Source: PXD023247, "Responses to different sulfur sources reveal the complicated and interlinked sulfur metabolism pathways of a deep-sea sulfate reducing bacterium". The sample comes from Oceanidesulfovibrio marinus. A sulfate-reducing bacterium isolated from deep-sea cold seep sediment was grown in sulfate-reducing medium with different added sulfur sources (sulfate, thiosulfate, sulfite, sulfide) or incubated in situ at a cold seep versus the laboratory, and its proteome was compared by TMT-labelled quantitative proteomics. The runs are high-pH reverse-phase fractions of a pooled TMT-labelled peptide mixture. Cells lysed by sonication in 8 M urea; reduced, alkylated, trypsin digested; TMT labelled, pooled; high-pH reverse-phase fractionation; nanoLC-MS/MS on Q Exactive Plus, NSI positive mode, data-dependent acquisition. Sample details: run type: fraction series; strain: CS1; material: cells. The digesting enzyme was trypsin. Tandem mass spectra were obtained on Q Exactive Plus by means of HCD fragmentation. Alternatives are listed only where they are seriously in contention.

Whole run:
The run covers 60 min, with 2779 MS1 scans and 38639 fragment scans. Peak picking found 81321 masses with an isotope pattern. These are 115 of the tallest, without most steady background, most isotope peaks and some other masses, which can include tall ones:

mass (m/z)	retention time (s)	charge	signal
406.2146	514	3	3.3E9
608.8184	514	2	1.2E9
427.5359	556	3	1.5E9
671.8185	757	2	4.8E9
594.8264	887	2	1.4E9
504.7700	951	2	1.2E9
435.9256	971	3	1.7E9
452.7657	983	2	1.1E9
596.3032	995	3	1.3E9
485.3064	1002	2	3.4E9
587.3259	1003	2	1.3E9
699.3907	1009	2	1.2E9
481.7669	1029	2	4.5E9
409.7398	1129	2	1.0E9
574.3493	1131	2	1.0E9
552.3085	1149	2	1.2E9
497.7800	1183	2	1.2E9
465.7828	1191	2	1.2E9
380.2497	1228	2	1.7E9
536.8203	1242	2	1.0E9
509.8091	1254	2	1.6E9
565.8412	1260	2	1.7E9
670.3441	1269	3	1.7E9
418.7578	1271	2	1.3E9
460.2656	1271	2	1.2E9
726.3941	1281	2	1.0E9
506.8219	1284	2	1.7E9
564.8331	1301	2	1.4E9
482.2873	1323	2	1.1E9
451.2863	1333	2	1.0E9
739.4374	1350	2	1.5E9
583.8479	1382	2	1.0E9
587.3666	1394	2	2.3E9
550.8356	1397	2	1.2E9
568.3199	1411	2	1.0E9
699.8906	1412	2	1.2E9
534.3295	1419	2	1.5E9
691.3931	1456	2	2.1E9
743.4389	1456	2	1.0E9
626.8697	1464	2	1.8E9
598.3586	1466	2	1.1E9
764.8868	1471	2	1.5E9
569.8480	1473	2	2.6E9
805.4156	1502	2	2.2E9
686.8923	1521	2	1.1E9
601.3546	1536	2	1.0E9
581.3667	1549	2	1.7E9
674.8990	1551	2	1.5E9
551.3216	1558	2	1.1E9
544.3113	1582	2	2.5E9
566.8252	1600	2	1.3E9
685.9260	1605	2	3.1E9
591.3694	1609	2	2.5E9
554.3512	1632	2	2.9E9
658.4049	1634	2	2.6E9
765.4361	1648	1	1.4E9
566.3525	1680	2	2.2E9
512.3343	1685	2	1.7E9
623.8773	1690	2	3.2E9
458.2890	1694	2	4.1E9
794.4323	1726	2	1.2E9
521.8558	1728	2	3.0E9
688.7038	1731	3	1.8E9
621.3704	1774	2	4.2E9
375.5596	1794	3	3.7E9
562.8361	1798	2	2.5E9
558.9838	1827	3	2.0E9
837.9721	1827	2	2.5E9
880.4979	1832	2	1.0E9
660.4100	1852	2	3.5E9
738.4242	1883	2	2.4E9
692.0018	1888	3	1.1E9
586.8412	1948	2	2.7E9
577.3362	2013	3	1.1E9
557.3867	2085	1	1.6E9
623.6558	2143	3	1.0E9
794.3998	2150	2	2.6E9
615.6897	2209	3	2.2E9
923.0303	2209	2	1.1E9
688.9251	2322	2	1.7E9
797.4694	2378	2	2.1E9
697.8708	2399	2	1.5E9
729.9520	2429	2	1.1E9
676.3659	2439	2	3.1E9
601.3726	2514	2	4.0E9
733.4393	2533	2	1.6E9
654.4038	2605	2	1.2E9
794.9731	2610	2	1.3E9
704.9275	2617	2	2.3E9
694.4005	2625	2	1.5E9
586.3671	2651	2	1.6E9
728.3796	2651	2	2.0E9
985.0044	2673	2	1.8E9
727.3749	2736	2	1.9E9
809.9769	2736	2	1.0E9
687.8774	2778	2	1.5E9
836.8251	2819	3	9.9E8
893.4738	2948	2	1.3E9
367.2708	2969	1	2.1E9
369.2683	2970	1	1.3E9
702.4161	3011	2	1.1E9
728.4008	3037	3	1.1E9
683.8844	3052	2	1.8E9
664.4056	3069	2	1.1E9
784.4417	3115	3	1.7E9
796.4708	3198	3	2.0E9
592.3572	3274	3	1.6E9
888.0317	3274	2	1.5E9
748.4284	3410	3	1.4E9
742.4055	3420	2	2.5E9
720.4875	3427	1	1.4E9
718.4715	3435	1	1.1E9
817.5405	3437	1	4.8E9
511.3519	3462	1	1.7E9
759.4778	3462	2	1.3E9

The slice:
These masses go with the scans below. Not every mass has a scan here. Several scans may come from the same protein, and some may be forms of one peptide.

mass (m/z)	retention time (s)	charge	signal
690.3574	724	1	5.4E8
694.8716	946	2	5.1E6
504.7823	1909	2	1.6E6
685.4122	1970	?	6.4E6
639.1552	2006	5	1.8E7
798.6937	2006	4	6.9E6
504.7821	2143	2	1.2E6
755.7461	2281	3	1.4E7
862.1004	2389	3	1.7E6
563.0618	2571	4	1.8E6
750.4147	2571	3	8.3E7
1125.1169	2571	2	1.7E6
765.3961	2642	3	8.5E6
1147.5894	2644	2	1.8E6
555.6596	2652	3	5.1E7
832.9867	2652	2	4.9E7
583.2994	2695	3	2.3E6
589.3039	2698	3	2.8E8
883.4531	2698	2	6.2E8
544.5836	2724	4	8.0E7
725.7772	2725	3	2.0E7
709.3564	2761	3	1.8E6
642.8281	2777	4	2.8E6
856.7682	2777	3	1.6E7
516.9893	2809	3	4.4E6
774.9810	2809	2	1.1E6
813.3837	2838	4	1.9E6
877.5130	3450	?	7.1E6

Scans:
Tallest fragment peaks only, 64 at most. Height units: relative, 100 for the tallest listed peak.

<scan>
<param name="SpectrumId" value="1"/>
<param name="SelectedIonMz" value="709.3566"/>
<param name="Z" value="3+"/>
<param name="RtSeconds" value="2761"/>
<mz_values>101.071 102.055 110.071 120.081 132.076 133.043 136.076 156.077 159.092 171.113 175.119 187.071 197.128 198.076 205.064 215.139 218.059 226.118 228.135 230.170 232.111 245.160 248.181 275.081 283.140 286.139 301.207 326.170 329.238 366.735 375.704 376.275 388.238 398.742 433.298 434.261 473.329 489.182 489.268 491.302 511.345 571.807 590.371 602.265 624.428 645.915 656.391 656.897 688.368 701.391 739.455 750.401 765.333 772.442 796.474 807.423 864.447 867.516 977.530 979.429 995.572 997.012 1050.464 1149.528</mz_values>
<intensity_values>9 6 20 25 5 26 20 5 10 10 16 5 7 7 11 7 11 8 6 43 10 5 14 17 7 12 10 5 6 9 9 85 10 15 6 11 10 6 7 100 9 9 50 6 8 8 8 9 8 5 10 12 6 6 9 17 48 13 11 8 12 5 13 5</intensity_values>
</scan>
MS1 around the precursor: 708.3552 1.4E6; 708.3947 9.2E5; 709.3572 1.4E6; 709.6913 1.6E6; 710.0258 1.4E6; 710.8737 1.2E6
Peaks accounted for: 376.28 is y1, 491.30 is y2, 590.37 is y3, 750.40 is y4, 375.70 is y4++, 807.42 is y5, 864.45 is y6, 977.53 is y7, 489.27 is y7++, 215.14 is b2, 602.27 is b5, 765.33 is b6, 979.43 is b8, 1050.46 is b9, 1149.53 is b10, 197.13 is b2-H2O, 326.17 is b3-H2O, 171.11 is AV internal, 187.07 is DA internal, 218.06 is GC[+57.0215] internal, 228.14 is LGG internal, 275.08 is GGC[+57.0215] internal, 286.14 is VDA internal, 489.18 is TEEE internal, 102.06 is immonium E, 133.04 is immonium C(cam), 136.08 is immonium Y, 230.17 is tag ion
Top candidate: ITEEEYVDAVLGGC[+57.0215]VDK[+229.1629]
Estimated probability: 0.99
Source protein: Alpha-hydroxy-acid oxidizing protein (DQK91_06525, A0A6P1ZI89)

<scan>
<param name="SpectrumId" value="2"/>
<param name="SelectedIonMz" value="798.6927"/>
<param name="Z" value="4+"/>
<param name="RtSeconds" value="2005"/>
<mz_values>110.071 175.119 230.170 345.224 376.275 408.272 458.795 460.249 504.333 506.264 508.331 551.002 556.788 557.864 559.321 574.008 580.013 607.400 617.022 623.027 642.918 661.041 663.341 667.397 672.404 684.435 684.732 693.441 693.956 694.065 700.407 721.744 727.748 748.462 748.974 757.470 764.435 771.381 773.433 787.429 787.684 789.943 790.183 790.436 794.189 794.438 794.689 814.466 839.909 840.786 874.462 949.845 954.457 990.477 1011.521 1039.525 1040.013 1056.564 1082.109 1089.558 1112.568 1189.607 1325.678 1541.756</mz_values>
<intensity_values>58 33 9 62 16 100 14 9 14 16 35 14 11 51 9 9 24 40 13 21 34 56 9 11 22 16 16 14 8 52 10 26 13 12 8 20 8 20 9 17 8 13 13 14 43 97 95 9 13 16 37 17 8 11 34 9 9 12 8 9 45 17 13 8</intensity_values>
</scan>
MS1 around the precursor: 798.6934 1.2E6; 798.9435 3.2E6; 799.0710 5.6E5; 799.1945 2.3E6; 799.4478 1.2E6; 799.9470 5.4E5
Peaks accounted for: 175.12 is y1, 345.22 is y3, 460.25 is y4, 559.32 is y5, 672.40 is y6, 787.43 is y7, 874.46 is y8, 1011.52 is y9, 506.26 is y9++, 1112.57 is y10, 556.79 is y10++, 1325.68 is y12, 663.34 is y12++, 1541.76 is y14, 771.38 is y14++, 839.91 is y15++, 954.46 is y17++, 1039.53 is y19++, 408.27 is b3++, 458.80 is b4++, 508.33 is b5++, 557.86 is b6++, 607.40 is b7++, 642.92 is b8++, 693.44 is b9++, 757.47 is b10++, 551.00 is b11+++, 580.01 is b12+++, 623.03 is b13+++, 661.04 is b14+++, 694.07 is b15+++, 727.75 is b16+++, 773.43 is b17+++, 840.79 is b19+++, 949.85 is b22+++, 684.44 is b9-H2O++, 748.46 is b10-H2O++, 1082.11 is b16-H2O++, 794.19 is precursor-H2O++++, 794.44 is precursor-NH3++++, 110.07 is immonium H, 230.17 is tag ion, 794.69 is precursor-NH3++++ M+1
Top candidate: [+229.1629]-K[+229.1629]IDTVVVATQHSENVTHSDLVDAVR
Estimated probability: 0.99
Source protein: S-adenosylmethionine synthase (metK, A0A6P1ZJX8)

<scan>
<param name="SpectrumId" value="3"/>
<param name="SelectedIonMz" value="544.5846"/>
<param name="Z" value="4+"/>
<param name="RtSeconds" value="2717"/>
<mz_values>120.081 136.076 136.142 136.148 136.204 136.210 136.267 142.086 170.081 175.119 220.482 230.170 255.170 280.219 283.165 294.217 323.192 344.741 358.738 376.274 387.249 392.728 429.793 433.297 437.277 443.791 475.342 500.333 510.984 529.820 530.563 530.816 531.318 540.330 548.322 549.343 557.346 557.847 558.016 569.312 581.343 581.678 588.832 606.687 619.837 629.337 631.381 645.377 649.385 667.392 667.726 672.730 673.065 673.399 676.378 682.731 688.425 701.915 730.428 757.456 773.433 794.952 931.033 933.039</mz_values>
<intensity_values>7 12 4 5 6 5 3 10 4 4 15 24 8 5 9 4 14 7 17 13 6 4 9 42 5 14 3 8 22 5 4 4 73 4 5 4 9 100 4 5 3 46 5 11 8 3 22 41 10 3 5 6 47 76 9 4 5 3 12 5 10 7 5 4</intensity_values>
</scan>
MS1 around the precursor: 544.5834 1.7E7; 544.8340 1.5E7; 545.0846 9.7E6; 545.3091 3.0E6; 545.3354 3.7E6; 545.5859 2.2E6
Peaks accounted for: 376.27 is y1, 433.30 is y2, 548.32 is y3, 645.38 is y4, 323.19 is y4++, 531.32 is y7++, 588.83 is y8++, 701.92 is y10++, 730.43 is y11++, 794.95 is y12++, 294.22 is b1++, 358.74 is b2++, 387.25 is b3++, 443.79 is b4++, 500.33 is b5++, 557.85 is b6++, 631.38 is b7++, 510.98 is b9+++, 581.68 is b11+++, 392.73 is y5-NH3++, 757.46 is b9-NH3++, 540.33 is precursor-NH3++++, 120.08 is immonium F, 230.17 is tag ion
Top candidate: [+229.1629]-K[+229.1629]EGILDFLRPDGK[+229.1629]
Estimated probability: 0.99
Source protein: S-adenosylmethionine synthase (metK, A0A6P1ZJX8)

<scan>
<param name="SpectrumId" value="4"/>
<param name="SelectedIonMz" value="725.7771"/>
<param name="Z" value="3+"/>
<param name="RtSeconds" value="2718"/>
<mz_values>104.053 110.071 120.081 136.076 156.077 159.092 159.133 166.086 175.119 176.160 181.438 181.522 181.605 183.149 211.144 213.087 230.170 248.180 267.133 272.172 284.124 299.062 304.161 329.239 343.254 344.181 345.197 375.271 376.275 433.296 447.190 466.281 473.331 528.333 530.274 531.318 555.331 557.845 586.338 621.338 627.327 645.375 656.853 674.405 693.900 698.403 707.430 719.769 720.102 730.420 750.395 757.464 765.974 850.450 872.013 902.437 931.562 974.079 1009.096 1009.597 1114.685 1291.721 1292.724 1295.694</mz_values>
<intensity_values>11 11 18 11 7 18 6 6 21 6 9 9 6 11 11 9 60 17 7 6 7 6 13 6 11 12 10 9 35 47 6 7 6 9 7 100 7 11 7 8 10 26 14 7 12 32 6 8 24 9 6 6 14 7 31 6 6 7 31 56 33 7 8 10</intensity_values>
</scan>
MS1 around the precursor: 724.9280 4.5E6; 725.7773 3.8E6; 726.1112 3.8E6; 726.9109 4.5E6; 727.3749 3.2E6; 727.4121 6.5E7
Same neutral mass as scan 3, in a different charge state and at about the same time. Shared peaks include that scan's b6++, y1, y2, y4, y7++ and y11++.
Peaks accounted for: 376.28 is y1, 433.30 is y2, 645.38 is y4, 531.32 is y7++, 730.42 is y11++, 1114.69 is b6, 557.85 is b6++, 765.97 is b9++, 872.01 is b11++, 757.46 is b9-NH3++, 719.77 is precursor-H2O+++, 720.10 is precursor-NH3+++, 120.08 is immonium F, 230.17 is tag ion
Top candidate: [+229.1629]-K[+229.1629]EGILDFLRPDGK[+229.1629]
Estimated probability: 0.90
Source protein: S-adenosylmethionine synthase (metK, A0A6P1ZJX8)

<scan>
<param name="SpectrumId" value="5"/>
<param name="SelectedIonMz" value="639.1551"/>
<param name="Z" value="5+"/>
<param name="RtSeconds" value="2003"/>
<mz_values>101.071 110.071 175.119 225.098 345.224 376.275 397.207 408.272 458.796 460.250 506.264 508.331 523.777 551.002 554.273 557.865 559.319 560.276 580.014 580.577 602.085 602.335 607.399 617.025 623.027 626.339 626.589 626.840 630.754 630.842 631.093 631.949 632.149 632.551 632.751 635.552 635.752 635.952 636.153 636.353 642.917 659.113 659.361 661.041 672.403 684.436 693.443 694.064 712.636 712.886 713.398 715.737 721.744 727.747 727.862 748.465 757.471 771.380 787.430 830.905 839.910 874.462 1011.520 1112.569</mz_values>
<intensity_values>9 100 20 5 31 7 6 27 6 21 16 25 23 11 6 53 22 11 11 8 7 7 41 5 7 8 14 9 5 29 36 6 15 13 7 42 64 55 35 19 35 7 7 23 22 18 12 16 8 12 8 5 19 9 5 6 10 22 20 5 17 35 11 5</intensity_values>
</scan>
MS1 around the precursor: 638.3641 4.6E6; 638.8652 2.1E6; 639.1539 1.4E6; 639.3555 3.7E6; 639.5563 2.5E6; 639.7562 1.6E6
Same neutral mass as scan 2, at another charge and at about the same time. The peaks in common include scan 2's y6, y7, y8, y9, y9++, y10, y14++ and y15++.
Peaks accounted for: 175.12 is y1, 345.22 is y3, 460.25 is y4, 559.32 is y5, 672.40 is y6, 787.43 is y7, 874.46 is y8, 1011.52 is y9, 506.26 is y9++, 1112.57 is y10, 727.86 is y13++, 771.38 is y14++, 839.91 is y15++, 560.28 is y15+++, 408.27 is b3++, 458.80 is b4++, 508.33 is b5++, 557.87 is b6++, 607.40 is b7++, 642.92 is b8++, 693.44 is b9++, 757.47 is b10++, 551.00 is b11+++, 580.01 is b12+++, 623.03 is b13+++, 661.04 is b14+++, 694.06 is b15+++, 727.75 is b16+++, 830.91 is y15-H2O++, 684.44 is b9-H2O++, 748.47 is b10-H2O++, 635.55 is precursor-H2O^5, 635.75 is precursor-NH3^5, 225.10 is HS internal, 101.07 is immonium Q, 110.07 is immonium H, 635.95 is precursor-NH3^5 M+1, 636.15 is precursor-NH3^5 M+2, 636.35 is precursor-NH3^5 M+3
Top candidate: [+229.1629]-K[+229.1629]IDTVVVATQHSENVTHSDLVDAVR
Estimated probability: 0.99
Source protein: S-adenosylmethionine synthase (metK, A0A6P1ZJX8)

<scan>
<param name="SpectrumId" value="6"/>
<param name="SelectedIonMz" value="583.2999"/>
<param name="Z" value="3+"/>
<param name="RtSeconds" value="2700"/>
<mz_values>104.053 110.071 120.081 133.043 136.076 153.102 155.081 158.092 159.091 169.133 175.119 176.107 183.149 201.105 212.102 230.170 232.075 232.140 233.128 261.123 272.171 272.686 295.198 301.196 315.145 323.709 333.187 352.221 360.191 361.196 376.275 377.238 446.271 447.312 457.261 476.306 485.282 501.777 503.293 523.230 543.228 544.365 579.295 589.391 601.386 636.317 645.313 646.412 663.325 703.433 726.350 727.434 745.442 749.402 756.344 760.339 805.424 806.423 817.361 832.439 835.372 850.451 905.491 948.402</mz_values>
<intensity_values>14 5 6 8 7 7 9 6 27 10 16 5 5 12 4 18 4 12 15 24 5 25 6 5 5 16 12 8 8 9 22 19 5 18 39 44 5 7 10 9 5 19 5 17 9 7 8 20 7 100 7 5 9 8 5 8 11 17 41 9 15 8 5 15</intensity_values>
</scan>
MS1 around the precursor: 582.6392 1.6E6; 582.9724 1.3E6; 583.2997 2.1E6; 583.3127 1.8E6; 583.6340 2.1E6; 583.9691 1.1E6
Peaks accounted for: none made
Top candidate: no peptide assigned

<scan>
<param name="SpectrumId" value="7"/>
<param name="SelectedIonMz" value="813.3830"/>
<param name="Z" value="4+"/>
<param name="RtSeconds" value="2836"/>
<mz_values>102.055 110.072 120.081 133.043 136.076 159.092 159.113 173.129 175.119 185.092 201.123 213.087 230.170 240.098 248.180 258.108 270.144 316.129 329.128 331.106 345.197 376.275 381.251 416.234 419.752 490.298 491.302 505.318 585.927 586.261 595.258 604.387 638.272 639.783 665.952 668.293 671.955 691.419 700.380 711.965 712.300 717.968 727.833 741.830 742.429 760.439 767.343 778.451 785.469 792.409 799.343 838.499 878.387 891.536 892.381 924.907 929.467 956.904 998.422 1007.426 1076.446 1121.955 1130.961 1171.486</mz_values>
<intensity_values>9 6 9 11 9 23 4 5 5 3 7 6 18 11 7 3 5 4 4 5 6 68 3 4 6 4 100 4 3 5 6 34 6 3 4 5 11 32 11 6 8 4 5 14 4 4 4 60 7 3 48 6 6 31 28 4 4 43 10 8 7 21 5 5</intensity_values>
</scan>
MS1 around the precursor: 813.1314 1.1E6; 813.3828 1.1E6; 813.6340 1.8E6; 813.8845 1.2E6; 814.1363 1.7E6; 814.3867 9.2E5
Peaks accounted for: 376.28 is y1, 491.30 is y2, 604.39 is y3, 691.42 is y4, 778.45 is y5, 891.54 is y6, 345.20 is b1, 792.41 is b5, 929.47 is b6, 639.78 is b9++, 668.29 is b10++, 741.83 is b11++, 799.34 is b12++, 892.38 is b13++, 956.90 is b14++, 1007.43 is b15++, 1130.96 is b17++, 760.44 is y5-H2O, 998.42 is b15-H2O++, 1121.96 is b17-H2O++, 1171.49 is b18-H2O++, 173.13 is IS-CO internal, 201.12 is IS internal, 316.13 is WE internal, 102.06 is immonium E, 110.07 is immonium H, 120.08 is immonium F, 133.04 is immonium C(cam), 136.08 is immonium Y, 159.09 is immonium W, 230.17 is tag ion
Top candidate: [+229.1629]-DIGYNHSDM[+15.9949]GFDWETC[+57.0215]SVISSIDK[+229.1629]
Estimated probability: 0.99
Source protein: S-adenosylmethionine synthase (metK, A0A6P1ZJX8)

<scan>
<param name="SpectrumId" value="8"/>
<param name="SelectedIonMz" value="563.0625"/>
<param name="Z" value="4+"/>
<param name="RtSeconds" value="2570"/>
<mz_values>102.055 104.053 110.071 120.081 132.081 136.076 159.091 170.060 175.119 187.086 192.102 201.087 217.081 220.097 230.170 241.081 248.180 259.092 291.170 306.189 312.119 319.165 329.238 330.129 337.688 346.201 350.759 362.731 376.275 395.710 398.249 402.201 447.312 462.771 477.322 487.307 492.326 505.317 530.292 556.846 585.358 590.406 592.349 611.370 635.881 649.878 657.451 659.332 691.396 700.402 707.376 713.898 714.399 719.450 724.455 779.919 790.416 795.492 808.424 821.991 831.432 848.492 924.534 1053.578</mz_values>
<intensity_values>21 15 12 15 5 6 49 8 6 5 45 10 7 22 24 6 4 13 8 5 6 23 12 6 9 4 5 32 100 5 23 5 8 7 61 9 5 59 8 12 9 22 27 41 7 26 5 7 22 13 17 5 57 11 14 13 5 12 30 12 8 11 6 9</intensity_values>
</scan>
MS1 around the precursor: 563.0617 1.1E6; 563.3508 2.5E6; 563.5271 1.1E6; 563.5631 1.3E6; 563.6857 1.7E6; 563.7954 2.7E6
Peaks accounted for: 376.28 is y1, 505.32 is y2, 691.40 is y3, 346.20 is y3++, 350.76 is b2++, 492.33 is b4++, 556.85 is b5++, 585.36 is b6++, 649.88 is b7++, 714.40 is b8++, 779.92 is b9++, 487.31 is y2-H2O, 337.69 is y3-NH3++, 102.06 is immonium E, 104.05 is immonium M, 159.09 is immonium W, 230.17 is tag ion
Top candidate: [+229.1629]-IK[+229.1629]PWEGEEMWEK[+229.1629]
Estimated probability: 0.99
Source protein: Alpha-hydroxy-acid oxidizing protein (DQK91_06525, A0A6P1ZI89)

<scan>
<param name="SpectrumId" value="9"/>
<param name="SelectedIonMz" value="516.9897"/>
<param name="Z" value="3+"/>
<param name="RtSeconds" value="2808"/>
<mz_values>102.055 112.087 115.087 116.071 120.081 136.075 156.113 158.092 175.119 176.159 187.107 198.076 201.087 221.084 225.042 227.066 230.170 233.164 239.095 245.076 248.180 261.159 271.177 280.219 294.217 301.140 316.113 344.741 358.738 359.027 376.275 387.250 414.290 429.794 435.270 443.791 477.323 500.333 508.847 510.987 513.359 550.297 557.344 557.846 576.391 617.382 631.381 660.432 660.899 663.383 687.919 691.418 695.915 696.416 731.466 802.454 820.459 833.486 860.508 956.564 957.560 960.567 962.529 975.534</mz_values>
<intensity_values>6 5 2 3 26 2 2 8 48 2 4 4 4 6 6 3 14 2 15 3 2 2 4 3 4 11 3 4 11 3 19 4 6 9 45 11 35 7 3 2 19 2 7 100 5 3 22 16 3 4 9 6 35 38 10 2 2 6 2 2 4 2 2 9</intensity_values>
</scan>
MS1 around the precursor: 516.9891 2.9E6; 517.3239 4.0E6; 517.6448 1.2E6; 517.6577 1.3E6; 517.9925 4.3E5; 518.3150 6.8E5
Compared with scan 3, this peptide measures about 626.36 Da lighter. Recurring here: that scan's b1++, b2++, b3++, b4++, b5++, b6++ and b7++.
Peaks accounted for: 175.12 is y1, 435.27 is y3, 550.30 is y4, 663.38 is y5, 833.49 is y7, 962.53 is y8, 294.22 is b1++, 358.74 is b2++, 387.25 is b3++, 443.79 is b4++, 500.33 is b5++, 557.85 is b6++, 631.38 is b7++, 687.92 is b8++, 158.09 is y1-NH3, 271.18 is y2-NH3, 510.99 is precursor-H2O+++, 233.16 is FL-CO internal, 261.16 is FL internal, 102.06 is immonium E, 112.09 is immonium R-NH3, 120.08 is immonium F, 230.17 is tag ion
Top candidate: [+229.1629]-K[+229.1629]EGILDFLR
Estimated probability: 0.99
Source protein: S-adenosylmethionine synthase (metK, A0A6P1ZJX8)

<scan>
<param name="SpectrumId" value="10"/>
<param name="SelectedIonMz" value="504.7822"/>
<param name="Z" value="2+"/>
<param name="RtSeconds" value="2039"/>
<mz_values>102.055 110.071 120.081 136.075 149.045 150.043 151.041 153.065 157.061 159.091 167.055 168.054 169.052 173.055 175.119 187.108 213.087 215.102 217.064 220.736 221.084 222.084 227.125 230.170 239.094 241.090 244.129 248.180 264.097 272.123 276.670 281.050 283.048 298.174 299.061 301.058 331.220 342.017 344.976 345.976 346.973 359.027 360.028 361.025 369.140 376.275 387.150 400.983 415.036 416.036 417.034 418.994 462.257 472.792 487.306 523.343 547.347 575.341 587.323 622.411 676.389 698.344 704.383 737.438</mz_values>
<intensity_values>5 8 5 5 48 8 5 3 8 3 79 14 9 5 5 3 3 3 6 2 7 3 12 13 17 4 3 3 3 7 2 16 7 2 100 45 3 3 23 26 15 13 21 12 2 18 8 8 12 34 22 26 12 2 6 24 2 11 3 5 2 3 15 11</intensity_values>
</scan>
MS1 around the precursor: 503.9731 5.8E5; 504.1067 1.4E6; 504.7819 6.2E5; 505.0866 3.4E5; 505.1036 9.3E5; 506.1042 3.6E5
Peaks accounted for: 376.28 is y1, 523.34 is y2, 622.41 is y3, 737.44 is y4, 173.06 is b2, 272.12 is b3, 387.15 is b4, 369.14 is b4-H2O, 244.13 is a3, 120.08 is immonium F, 230.17 is tag ion
Top candidate: DGVDVFK[+229.1629]
Estimated probability: 0.65
Alternative assignments: something unlisted 0.35
Source protein: Alpha-hydroxy-acid oxidizing protein (DQK91_06525, A0A6P1ZI89), if the peptide is right

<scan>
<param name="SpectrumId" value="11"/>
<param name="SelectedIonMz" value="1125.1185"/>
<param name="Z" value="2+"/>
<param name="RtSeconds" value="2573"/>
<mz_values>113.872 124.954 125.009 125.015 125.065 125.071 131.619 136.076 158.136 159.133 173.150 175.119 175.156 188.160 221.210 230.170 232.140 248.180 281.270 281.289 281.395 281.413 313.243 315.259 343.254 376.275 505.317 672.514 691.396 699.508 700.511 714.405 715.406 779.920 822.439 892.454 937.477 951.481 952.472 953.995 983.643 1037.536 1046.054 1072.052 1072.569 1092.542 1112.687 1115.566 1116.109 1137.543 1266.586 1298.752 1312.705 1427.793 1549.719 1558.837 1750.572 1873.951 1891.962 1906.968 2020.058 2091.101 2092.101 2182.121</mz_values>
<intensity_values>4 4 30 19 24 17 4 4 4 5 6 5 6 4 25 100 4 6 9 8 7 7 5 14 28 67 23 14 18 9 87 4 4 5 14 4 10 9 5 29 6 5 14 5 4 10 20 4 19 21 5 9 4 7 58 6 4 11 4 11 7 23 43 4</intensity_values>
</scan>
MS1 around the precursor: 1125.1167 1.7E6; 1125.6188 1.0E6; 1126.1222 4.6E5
Same neutral mass as scan 8, in a different charge state and at about the same time. Recurring here: scan 8's b8++, b9++, y1, y2 and y3.
Peaks accounted for: 376.28 is y1, 505.32 is y2, 691.40 is y3, 822.44 is y4, 951.48 is y5, 1137.54 is y7, 1266.59 is y8, 1549.72 is y10, 1906.97 is y11, 954.00 is y11++, 343.25 is b1, 700.51 is b2, 983.64 is b4, 1112.69 is b5, 1298.75 is b7, 1427.79 is b8, 714.41 is b8++, 1558.84 is b9, 779.92 is b9++, 1873.95 is b11, 937.48 is b11++, 315.26 is a1, 672.51 is a2, 1116.11 is precursor-H2O++, 230.17 is tag ion
Top candidate: [+229.1629]-IK[+229.1629]PWEGEEMWEK[+229.1629]
Estimated probability: 0.99
Source protein: Alpha-hydroxy-acid oxidizing protein (DQK91_06525, A0A6P1ZI89)

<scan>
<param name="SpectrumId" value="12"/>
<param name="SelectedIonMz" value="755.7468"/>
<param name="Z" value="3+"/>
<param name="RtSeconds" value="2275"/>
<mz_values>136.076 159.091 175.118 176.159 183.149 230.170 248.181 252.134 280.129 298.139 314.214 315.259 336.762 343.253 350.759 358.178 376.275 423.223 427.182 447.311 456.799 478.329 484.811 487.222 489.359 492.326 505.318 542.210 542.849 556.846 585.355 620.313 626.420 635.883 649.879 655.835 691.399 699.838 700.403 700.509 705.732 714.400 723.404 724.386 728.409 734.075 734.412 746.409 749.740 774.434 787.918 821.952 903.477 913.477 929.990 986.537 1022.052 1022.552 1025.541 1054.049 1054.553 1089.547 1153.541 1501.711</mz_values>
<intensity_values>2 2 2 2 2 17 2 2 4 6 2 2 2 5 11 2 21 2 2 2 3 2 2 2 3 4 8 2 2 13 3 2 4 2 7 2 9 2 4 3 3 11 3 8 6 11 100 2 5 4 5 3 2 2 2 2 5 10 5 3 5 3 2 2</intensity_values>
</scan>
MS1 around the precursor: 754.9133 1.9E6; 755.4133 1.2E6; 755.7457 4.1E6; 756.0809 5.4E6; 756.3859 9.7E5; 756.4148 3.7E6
Against scan 11, the neutral mass is about 16.00 Da heavier. The peaks in common include that scan's b1, b2, b8++, y1, y2 and y3. Moved by the same mass, divided by the ion's charge: that scan's b9++ to 787.92, y7 to 1153.54.
Peaks accounted for: 376.28 is y1, 505.32 is y2, 691.40 is y3, 1153.54 is y7, 343.25 is b1, 700.51 is b2, 350.76 is b2++, 492.33 is b4++, 556.85 is b5++, 585.36 is b6++, 649.88 is b7++, 714.40 is b8++, 787.92 is b9++, 774.43 is y4-CH4SO, 903.48 is y5-CH4SO, 1089.55 is y7-CH4SO, 1501.71 is y10-CH4SO, 315.26 is a1, 734.41 is precursor-CH4SO+++, 749.74 is precursor-H2O+++, 159.09 is immonium W, 230.17 is tag ion
Top candidate: [+229.1629]-IK[+229.1629]PWEGEEM[+15.9949]WEK[+229.1629]
Estimated probability: 0.99
Source protein: Alpha-hydroxy-acid oxidizing protein (DQK91_06525, A0A6P1ZI89)

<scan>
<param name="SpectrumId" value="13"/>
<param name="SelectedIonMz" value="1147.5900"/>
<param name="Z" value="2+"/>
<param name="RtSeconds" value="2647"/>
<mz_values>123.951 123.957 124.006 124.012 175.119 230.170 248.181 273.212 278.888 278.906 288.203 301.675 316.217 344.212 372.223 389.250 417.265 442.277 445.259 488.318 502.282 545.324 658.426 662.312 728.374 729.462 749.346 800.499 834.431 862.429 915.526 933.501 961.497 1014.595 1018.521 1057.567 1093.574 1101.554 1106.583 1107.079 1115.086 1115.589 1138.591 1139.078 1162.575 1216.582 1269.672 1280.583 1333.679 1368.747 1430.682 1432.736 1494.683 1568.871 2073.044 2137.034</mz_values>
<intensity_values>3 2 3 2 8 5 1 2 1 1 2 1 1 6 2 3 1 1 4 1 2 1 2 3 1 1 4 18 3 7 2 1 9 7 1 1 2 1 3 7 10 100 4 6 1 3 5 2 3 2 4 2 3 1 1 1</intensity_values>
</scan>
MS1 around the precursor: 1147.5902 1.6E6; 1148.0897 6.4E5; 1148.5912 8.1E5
Peaks accounted for: 175.12 is y1, 288.20 is y2, 389.25 is y3, 488.32 is y4, 658.43 is y6, 729.46 is y7, 800.50 is y8, 915.53 is y9, 1014.60 is y10, 1333.68 is y13, 1432.74 is y14, 344.21 is b1, 445.26 is b2, 502.28 is b3, 662.31 is b4, 749.35 is b5, 862.43 is b6, 961.50 is b7, 1018.52 is b8, 1280.58 is b10, 1494.68 is b12, 372.22 is y3-NH3, 1269.67 is y13-CH4SO, 1368.75 is y14-CH4SO, 1568.87 is y16-CH4SO, 1101.55 is b9-CH4SO, 1216.58 is b10-CH4SO, 1430.68 is b12-CH4SO, 316.22 is a1, 417.27 is a2, 834.43 is a6, 933.50 is a7, 1115.59 is precursor-CH4SO++, 1138.59 is precursor-H2O++, 1139.08 is precursor-NH3++, 230.17 is tag ion
Top candidate: [+229.1629]-NTGC[+57.0215]SIVGM[+15.9949]DVDAAGLVTLR
Estimated probability: 0.99
Source protein: Alpha-hydroxy-acid oxidizing protein (DQK91_06525, A0A6P1ZI89)

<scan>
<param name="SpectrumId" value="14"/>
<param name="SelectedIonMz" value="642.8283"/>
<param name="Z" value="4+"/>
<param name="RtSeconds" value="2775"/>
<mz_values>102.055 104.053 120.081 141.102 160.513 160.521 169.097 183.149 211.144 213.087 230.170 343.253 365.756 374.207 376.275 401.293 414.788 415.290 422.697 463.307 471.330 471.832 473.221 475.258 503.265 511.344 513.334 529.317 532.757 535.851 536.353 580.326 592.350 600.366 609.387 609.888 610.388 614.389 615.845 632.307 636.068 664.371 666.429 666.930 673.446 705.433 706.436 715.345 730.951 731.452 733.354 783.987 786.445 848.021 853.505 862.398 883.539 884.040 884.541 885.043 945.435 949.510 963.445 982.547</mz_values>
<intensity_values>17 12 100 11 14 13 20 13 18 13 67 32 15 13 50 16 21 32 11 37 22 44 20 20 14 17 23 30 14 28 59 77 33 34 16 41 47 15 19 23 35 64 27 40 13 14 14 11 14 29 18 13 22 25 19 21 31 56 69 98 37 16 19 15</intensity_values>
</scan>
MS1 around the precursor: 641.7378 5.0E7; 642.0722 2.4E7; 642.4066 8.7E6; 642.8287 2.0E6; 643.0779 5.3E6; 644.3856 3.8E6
Peaks accounted for: 376.28 is y1, 513.33 is y2, 600.37 is y3, 786.45 is y4, 949.51 is y5, 475.26 is y5++, 580.33 is y7++, 615.85 is y8++, 664.37 is y9++, 503.27 is b3, 632.31 is b4, 733.35 is b5, 862.40 is b6, 963.45 is b7, 715.35 is b5-H2O, 945.44 is b7-H2O, 374.21 is PIY internal, 102.06 is immonium E, 104.05 is immonium M, 120.08 is immonium F, 230.17 is tag ion
Top candidate: [+229.1629]-ASDETETFMPAPIYWSHK[+229.1629]
Estimated probability: 0.99
Source protein: S-adenosylmethionine synthase (metK, A0A6P1ZJX8)

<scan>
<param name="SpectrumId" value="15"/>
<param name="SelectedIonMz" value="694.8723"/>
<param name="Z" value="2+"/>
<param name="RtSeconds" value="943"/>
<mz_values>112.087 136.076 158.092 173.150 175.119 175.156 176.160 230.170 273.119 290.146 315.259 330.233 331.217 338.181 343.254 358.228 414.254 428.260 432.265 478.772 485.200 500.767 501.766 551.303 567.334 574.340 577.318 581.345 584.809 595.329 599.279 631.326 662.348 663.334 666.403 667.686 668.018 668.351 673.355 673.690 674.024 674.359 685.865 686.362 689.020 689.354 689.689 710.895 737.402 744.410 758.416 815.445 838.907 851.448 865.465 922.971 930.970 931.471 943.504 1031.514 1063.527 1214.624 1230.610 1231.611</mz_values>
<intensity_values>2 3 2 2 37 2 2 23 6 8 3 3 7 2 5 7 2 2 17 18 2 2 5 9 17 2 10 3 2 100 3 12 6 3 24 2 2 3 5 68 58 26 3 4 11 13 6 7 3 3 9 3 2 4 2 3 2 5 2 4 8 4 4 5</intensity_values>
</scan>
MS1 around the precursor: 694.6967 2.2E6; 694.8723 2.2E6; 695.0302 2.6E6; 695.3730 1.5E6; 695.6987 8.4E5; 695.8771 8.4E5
Peaks accounted for: 175.12 is y1, 290.15 is y2, 758.42 is y7, 1031.51 is y10, 358.23 is b1, 631.33 is b4, 744.41 is b5, 815.45 is b6, 943.50 is b7, 1214.62 is b10, 158.09 is y1-NH3, 273.12 is y2-NH3, 330.23 is a1, 685.87 is precursor-H2O++, 686.36 is precursor-NH3++, 112.09 is immonium R-NH3, 230.17 is tag ion
Top candidate: [+229.1629]-QSADIAQGVDR
Estimated probability: 0.99
Source protein: S-adenosylmethionine synthase (metK, A0A6P1ZJX8)

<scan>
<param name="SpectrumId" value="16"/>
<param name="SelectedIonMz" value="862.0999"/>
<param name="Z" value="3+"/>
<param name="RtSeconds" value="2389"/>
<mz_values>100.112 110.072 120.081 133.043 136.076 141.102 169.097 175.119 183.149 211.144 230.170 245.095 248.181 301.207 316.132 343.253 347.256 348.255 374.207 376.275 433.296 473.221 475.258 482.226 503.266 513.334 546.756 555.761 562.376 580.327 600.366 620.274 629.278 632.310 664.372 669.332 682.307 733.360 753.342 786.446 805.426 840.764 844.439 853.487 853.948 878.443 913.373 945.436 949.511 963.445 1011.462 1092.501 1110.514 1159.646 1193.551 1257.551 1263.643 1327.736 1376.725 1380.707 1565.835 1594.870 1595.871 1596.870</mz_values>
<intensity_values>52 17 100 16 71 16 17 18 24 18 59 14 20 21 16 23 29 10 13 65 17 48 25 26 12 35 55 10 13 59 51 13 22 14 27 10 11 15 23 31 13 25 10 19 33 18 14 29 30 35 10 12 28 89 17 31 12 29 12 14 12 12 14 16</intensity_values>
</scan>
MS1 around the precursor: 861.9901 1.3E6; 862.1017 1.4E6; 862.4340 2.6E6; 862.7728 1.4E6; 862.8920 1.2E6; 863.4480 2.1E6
Relative to scan 14, this peptide measures about 15.99 Da heavier. Shared peaks include scan 14's y1, y2, y3, y4, y5, y5++, y7++ and y9++.
Peaks accounted for: 376.28 is y1, 513.33 is y2, 600.37 is y3, 786.45 is y4, 949.51 is y5, 475.26 is y5++, 1159.65 is y7, 580.33 is y7++, 1327.74 is y9, 664.37 is y9++, 301.21 is b1, 503.27 is b3, 632.31 is b4, 733.36 is b5, 963.45 is b7, 1110.51 is b8, 1257.55 is b9, 945.44 is b7-H2O, 1092.50 is b8-H2O, 1193.55 is b9-CH4SO, 840.76 is precursor-CH4SO+++, 141.10 is PA-CO internal, 169.10 is PA internal, 183.15 is PI-CO internal, 211.14 is PI internal, 245.10 is M[+15.9949]P internal, 316.13 is M[+15.9949]PA internal, 374.21 is PIY internal, 110.07 is immonium H, 120.08 is immonium F, 136.08 is immonium Y, 230.17 is tag ion
Top candidate: [+229.1629]-ASDETETFM[+15.9949]PAPIYWSHK[+229.1629]
Estimated probability: 0.99
Source protein: S-adenosylmethionine synthase (metK, A0A6P1ZJX8)

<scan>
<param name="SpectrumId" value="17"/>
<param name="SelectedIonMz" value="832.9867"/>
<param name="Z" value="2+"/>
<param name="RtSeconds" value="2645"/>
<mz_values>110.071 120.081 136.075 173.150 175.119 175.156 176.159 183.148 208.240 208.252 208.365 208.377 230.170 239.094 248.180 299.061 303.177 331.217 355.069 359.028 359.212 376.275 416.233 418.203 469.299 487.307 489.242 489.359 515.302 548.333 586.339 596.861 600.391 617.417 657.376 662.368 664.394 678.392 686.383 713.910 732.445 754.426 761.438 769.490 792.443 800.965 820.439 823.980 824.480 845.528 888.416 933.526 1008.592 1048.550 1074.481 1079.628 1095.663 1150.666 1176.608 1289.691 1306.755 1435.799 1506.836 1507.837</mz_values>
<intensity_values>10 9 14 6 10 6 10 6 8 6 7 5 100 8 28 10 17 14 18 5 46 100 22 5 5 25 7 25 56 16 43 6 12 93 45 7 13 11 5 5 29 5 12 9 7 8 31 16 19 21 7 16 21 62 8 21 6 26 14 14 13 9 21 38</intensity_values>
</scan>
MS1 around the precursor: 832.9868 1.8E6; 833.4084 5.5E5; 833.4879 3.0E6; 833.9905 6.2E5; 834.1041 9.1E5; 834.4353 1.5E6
Peaks accounted for: 376.28 is y1, 489.36 is y2, 617.42 is y3, 732.45 is y4, 845.53 is y5, 1008.59 is y6, 1079.63 is y7, 1150.67 is y8, 1306.76 is y10, 359.21 is b1, 416.23 is b2, 515.30 is b3, 586.34 is b4, 657.38 is b5, 820.44 is b6, 933.53 is b7, 1048.55 is b8, 1176.61 is b9, 1289.69 is b10, 600.39 is y3-NH3, 331.22 is a1, 487.31 is a3, 792.44 is a6, 823.98 is precursor-H2O++, 136.08 is immonium Y, 230.17 is tag ion, 824.48 is precursor-H2O++ M+1
Top candidate: [+229.1629]-EGVAAYIDQIK[+229.1629]
Estimated probability: 0.99
Source protein: Alpha-hydroxy-acid oxidizing protein (DQK91_06525, A0A6P1ZI89)

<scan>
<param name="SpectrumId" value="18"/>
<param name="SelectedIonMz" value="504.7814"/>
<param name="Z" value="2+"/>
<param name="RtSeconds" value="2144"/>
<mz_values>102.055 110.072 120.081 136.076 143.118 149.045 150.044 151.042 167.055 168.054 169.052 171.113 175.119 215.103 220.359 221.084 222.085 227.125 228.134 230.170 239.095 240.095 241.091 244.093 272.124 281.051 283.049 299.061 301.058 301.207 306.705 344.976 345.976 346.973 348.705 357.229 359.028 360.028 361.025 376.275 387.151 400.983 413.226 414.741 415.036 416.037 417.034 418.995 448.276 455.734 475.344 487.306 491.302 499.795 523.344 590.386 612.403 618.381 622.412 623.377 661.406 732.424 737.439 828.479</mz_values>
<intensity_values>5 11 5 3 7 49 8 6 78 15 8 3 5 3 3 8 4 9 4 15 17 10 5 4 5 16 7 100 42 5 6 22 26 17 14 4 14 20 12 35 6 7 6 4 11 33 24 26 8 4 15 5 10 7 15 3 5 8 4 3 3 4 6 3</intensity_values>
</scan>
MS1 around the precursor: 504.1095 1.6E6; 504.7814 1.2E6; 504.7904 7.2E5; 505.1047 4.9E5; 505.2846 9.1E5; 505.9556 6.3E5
Peaks accounted for: 376.28 is y1, 523.34 is y2, 622.41 is y3, 737.44 is y4, 272.12 is b3, 387.15 is b4, 120.08 is immonium F, 230.17 is tag ion
Top candidate: DGVDVFK[+229.1629]
Estimated probability: 0.65
Alternative assignments: something unlisted 0.35
Source protein: Alpha-hydroxy-acid oxidizing protein (DQK91_06525, A0A6P1ZI89), if the peptide is right

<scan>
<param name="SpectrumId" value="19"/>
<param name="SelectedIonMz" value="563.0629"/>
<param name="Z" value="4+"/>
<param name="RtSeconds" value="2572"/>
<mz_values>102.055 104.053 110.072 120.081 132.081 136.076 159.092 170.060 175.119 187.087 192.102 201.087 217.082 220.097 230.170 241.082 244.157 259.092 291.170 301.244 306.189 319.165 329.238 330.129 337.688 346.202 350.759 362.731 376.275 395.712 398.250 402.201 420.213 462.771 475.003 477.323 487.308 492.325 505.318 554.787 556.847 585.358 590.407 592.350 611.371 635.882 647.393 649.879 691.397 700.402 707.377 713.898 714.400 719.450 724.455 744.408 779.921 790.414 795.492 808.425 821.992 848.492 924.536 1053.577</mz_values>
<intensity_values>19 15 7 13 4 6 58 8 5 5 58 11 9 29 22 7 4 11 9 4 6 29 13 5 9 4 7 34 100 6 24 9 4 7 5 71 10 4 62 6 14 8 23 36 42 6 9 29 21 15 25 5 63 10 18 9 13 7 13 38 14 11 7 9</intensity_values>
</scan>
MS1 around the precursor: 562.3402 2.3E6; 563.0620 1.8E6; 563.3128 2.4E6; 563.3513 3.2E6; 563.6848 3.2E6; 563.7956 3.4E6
The same neutral mass as scan 11, at another charge and at about the same time. Recurring here: scan 11's b8++, b9++, y1, y2 and y3.
Peaks accounted for: 376.28 is y1, 505.32 is y2, 691.40 is y3, 346.20 is y3++, 350.76 is b2++, 492.33 is b4++, 556.85 is b5++, 585.36 is b6++, 649.88 is b7++, 714.40 is b8++, 779.92 is b9++, 487.31 is y2-H2O, 244.16 is y2-H2O++, 337.69 is y3-NH3++, 102.06 is immonium E, 104.05 is immonium M, 159.09 is immonium W, 230.17 is tag ion
Top candidate: [+229.1629]-IK[+229.1629]PWEGEEMWEK[+229.1629]
Estimated probability: 0.99
Source protein: Alpha-hydroxy-acid oxidizing protein (DQK91_06525, A0A6P1ZI89)

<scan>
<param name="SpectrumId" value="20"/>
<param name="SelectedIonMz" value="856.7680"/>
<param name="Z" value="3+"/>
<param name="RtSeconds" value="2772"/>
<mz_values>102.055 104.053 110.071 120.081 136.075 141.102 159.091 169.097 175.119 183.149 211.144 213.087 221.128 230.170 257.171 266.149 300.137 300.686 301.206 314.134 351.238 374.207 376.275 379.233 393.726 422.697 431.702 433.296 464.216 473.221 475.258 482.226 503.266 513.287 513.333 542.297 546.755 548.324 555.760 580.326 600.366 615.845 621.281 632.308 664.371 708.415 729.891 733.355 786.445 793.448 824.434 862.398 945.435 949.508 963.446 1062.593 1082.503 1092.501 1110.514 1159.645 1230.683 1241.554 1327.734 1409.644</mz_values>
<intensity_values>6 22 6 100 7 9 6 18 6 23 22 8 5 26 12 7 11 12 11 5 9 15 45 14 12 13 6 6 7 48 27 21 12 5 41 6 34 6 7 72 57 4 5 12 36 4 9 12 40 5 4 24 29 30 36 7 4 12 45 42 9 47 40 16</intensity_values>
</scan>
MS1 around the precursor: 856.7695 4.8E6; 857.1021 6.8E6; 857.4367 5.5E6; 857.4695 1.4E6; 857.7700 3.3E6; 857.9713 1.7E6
Same neutral mass as scan 14, at another charge and at about the same time. Recurring here: scan 14's y2, y3, y4, y5, y5++, y7++, y8++ and y9++.
Peaks accounted for: 376.28 is y1, 513.33 is y2, 257.17 is y2++, 600.37 is y3, 300.69 is y3++, 786.45 is y4, 393.73 is y4++, 949.51 is y5, 475.26 is y5++, 1062.59 is y6, 1159.65 is y7, 580.33 is y7++, 1230.68 is y8, 615.85 is y8++, 1327.73 is y9, 664.37 is y9++, 729.89 is y10++, 301.21 is b1, 503.27 is b3, 632.31 is b4, 733.36 is b5, 862.40 is b6, 963.45 is b7, 1110.51 is b8, 1241.55 is b9, 1409.64 is b11, 945.44 is b7-H2O, 1092.50 is b8-H2O, 141.10 is PA-CO internal, 169.10 is PA internal, 183.15 is PI-CO internal, 211.14 is PI internal, 266.15 is PAP internal, 300.14 is MPA internal, 374.21 is PIY internal, 379.23 is PAPI internal, 542.30 is PAPIY internal, 102.06 is immonium E, 104.05 is immonium M, 110.07 is immonium H, 120.08 is immonium F, 136.08 is immonium Y, 159.09 is immonium W, 230.17 is tag ion
Top candidate: [+229.1629]-ASDETETFMPAPIYWSHK[+229.1629]
Estimated probability: 0.99
Source protein: S-adenosylmethionine synthase (metK, A0A6P1ZJX8)

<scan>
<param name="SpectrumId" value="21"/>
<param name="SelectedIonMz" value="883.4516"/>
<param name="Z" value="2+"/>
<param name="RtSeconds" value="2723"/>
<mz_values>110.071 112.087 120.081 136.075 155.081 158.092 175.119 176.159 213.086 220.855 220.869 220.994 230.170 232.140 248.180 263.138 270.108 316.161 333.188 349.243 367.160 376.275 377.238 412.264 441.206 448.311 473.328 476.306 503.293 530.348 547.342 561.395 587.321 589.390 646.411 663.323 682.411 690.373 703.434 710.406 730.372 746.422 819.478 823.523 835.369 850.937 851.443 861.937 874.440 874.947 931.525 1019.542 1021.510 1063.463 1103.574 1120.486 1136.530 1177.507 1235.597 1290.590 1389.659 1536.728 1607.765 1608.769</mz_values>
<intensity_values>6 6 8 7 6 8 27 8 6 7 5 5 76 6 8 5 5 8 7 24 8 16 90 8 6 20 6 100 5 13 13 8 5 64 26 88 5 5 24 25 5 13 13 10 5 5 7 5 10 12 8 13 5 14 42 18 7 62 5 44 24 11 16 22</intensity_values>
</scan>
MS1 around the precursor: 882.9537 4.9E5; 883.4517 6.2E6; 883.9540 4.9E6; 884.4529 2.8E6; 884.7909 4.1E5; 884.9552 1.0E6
Peaks accounted for: 175.12 is y1, 232.14 is y2, 333.19 is y3, 503.29 is y5, 663.32 is y6, 835.37 is y8, 1063.46 is y10, 1120.49 is y11, 1177.51 is y12, 1290.59 is y13, 1389.66 is y14, 377.24 is b1, 476.31 is b2, 589.39 is b3, 646.41 is b4, 703.43 is b5, 931.53 is b7, 1103.57 is b9, 158.09 is y1-NH3, 316.16 is y3-NH3, 349.24 is a1, 448.31 is a2, 561.40 is a3, 874.44 is precursor-H2O++, 155.08 is GP internal, 112.09 is immonium R-NH3, 120.08 is immonium F, 230.17 is tag ion, 874.95 is precursor-H2O++ M+1
Top candidate: [+229.1629]-FVIGGPMGDC[+57.0215]GLTGR
Estimated probability: 0.99
Source protein: S-adenosylmethionine synthase (metK, A0A6P1ZJX8)

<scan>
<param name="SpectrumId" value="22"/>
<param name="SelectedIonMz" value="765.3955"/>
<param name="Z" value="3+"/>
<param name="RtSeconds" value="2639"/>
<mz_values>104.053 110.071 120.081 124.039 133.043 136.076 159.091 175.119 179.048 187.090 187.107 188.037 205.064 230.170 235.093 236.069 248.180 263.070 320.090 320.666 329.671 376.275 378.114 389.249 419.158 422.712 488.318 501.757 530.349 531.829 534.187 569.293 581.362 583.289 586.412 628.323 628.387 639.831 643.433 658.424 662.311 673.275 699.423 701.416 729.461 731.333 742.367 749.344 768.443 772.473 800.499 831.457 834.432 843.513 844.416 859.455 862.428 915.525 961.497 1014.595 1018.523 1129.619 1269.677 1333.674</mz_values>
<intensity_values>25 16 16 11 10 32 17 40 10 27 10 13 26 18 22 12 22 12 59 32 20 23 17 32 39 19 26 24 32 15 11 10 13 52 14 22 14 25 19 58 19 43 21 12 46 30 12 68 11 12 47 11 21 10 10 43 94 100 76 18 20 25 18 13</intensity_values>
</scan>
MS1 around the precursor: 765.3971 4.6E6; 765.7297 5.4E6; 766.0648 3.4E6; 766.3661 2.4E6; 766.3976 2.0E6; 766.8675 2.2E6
Same neutral mass as scan 13, at another charge and at about the same time. Recurring here: that scan's y3, y4, y6, y7, y8, y9, y10 and y13.
Peaks accounted for: 175.12 is y1, 389.25 is y3, 488.32 is y4, 658.42 is y6, 729.46 is y7, 800.50 is y8, 915.53 is y9, 1014.60 is y10, 1129.62 is y11, 1333.67 is y13, 662.31 is b4, 749.34 is b5, 862.43 is b6, 961.50 is b7, 1018.52 is b8, 1269.68 is y13-CH4SO, 731.33 is b5-H2O, 844.42 is b6-H2O, 834.43 is a6, 205.06 is GM[+15.9949] internal, 263.07 is M[+15.9949]D internal, 320.09 is GM[+15.9949]D internal, 419.16 is VGM[+15.9949]D internal, 104.05 is immonium M, 133.04 is immonium C(cam), 230.17 is tag ion
Top candidate: [+229.1629]-NTGC[+57.0215]SIVGM[+15.9949]DVDAAGLVTLR
Estimated probability: 0.99
Source protein: Alpha-hydroxy-acid oxidizing protein (DQK91_06525, A0A6P1ZI89)

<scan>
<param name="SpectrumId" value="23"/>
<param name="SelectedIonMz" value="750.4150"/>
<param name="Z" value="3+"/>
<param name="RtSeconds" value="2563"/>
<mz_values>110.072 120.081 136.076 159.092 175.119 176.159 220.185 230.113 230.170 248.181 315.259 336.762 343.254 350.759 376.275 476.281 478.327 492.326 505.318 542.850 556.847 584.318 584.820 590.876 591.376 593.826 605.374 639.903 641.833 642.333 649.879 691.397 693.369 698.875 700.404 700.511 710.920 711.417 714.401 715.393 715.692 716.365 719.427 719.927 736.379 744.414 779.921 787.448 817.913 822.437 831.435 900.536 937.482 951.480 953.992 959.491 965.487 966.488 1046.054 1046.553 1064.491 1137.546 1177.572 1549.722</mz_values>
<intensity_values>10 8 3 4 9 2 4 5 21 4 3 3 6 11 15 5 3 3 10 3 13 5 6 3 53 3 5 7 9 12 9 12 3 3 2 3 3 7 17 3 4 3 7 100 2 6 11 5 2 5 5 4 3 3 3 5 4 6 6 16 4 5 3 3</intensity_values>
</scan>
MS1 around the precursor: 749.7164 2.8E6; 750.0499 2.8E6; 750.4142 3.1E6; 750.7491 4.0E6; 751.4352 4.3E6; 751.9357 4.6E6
The same neutral mass as scan 19, in a different charge state and at about the same time. Recurring here: scan 19's b4++, b5++, b7++, b8++, b9++, y1, y2 and y3.
Peaks accounted for: 376.28 is y1, 505.32 is y2, 691.40 is y3, 822.44 is y4, 951.48 is y5, 1137.55 is y7, 1549.72 is y10, 953.99 is y11++, 343.25 is b1, 700.51 is b2, 350.76 is b2++, 492.33 is b4++, 556.85 is b5++, 649.88 is b7++, 714.40 is b8++, 779.92 is b9++, 937.48 is b11++, 315.26 is a1, 744.41 is precursor-H2O+++, 159.09 is immonium W, 230.17 is tag ion
Top candidate: [+229.1629]-IK[+229.1629]PWEGEEMWEK[+229.1629]
Estimated probability: 0.99
Source protein: Alpha-hydroxy-acid oxidizing protein (DQK91_06525, A0A6P1ZI89)

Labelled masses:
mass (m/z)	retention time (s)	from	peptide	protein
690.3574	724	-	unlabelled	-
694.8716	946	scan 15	[+229.1629]-QSADIAQGVDR	metK
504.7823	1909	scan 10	DGVDVFK[+229.1629] (uncertain)	Alpha-hydroxy-acid oxidizing protein (A0A6P1ZI89), if the peptide is right
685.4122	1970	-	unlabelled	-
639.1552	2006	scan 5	[+229.1629]-K[+229.1629]IDTVVVATQHSENVTHSDLVDAVR	metK
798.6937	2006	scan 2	[+229.1629]-K[+229.1629]IDTVVVATQHSENVTHSDLVDAVR	metK
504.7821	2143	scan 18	DGVDVFK[+229.1629] (uncertain)	Alpha-hydroxy-acid oxidizing protein (A0A6P1ZI89), if the peptide is right
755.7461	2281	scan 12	[+229.1629]-IK[+229.1629]PWEGEEM[+15.9949]WEK[+229.1629]	Alpha-hydroxy-acid oxidizing protein (A0A6P1ZI89)
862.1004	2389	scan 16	[+229.1629]-ASDETETFM[+15.9949]PAPIYWSHK[+229.1629]	metK
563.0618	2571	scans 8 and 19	[+229.1629]-IK[+229.1629]PWEGEEMWEK[+229.1629]	Alpha-hydroxy-acid oxidizing protein (A0A6P1ZI89)
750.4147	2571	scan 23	[+229.1629]-IK[+229.1629]PWEGEEMWEK[+229.1629]	Alpha-hydroxy-acid oxidizing protein (A0A6P1ZI89)
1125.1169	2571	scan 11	[+229.1629]-IK[+229.1629]PWEGEEMWEK[+229.1629]	Alpha-hydroxy-acid oxidizing protein (A0A6P1ZI89)
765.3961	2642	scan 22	[+229.1629]-NTGC[+57.0215]SIVGM[+15.9949]DVDAAGLVTLR	Alpha-hydroxy-acid oxidizing protein (A0A6P1ZI89)
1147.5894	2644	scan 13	[+229.1629]-NTGC[+57.0215]SIVGM[+15.9949]DVDAAGLVTLR	Alpha-hydroxy-acid oxidizing protein (A0A6P1ZI89)
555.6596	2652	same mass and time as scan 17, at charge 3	[+229.1629]-EGVAAYIDQIK[+229.1629]	Alpha-hydroxy-acid oxidizing protein (A0A6P1ZI89)
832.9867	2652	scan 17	[+229.1629]-EGVAAYIDQIK[+229.1629]	Alpha-hydroxy-acid oxidizing protein (A0A6P1ZI89)
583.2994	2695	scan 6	unlabelled	-
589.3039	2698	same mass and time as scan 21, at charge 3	[+229.1629]-FVIGGPMGDC[+57.0215]GLTGR	metK
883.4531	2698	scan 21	[+229.1629]-FVIGGPMGDC[+57.0215]GLTGR	metK
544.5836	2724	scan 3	[+229.1629]-K[+229.1629]EGILDFLRPDGK[+229.1629]	metK
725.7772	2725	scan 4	[+229.1629]-K[+229.1629]EGILDFLRPDGK[+229.1629]	metK
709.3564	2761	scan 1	ITEEEYVDAVLGGC[+57.0215]VDK[+229.1629]	Alpha-hydroxy-acid oxidizing protein (A0A6P1ZI89)
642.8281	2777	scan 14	[+229.1629]-ASDETETFMPAPIYWSHK[+229.1629]	metK
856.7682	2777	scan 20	[+229.1629]-ASDETETFMPAPIYWSHK[+229.1629]	metK
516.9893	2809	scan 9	[+229.1629]-K[+229.1629]EGILDFLR	metK
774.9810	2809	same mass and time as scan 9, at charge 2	[+229.1629]-K[+229.1629]EGILDFLR	metK
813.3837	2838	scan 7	[+229.1629]-DIGYNHSDM[+15.9949]GFDWETC[+57.0215]SVISSIDK[+229.1629]	metK
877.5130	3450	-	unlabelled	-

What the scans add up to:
- Scans 1, 8, 11, 12, 13, 17, 19, 22 and 23: 4 peptides of Alpha-hydroxy-acid oxidizing protein (DQK91_06525, A0A6P1ZI89). These scans cover residues 97-113, 146-157, 163-182 and 304-314 of its 342 residues. Scans 10 and 18 may belong here too.
- Scans 2, 3, 4, 5, 7, 9, 14, 15, 16, 20 and 21: 7 peptides of S-adenosylmethionine synthase (metK, A0A6P1ZJX8). These scans cover residues 79-113, 131-148, 158-170, 184-208 and 235-249 of its 389 residues.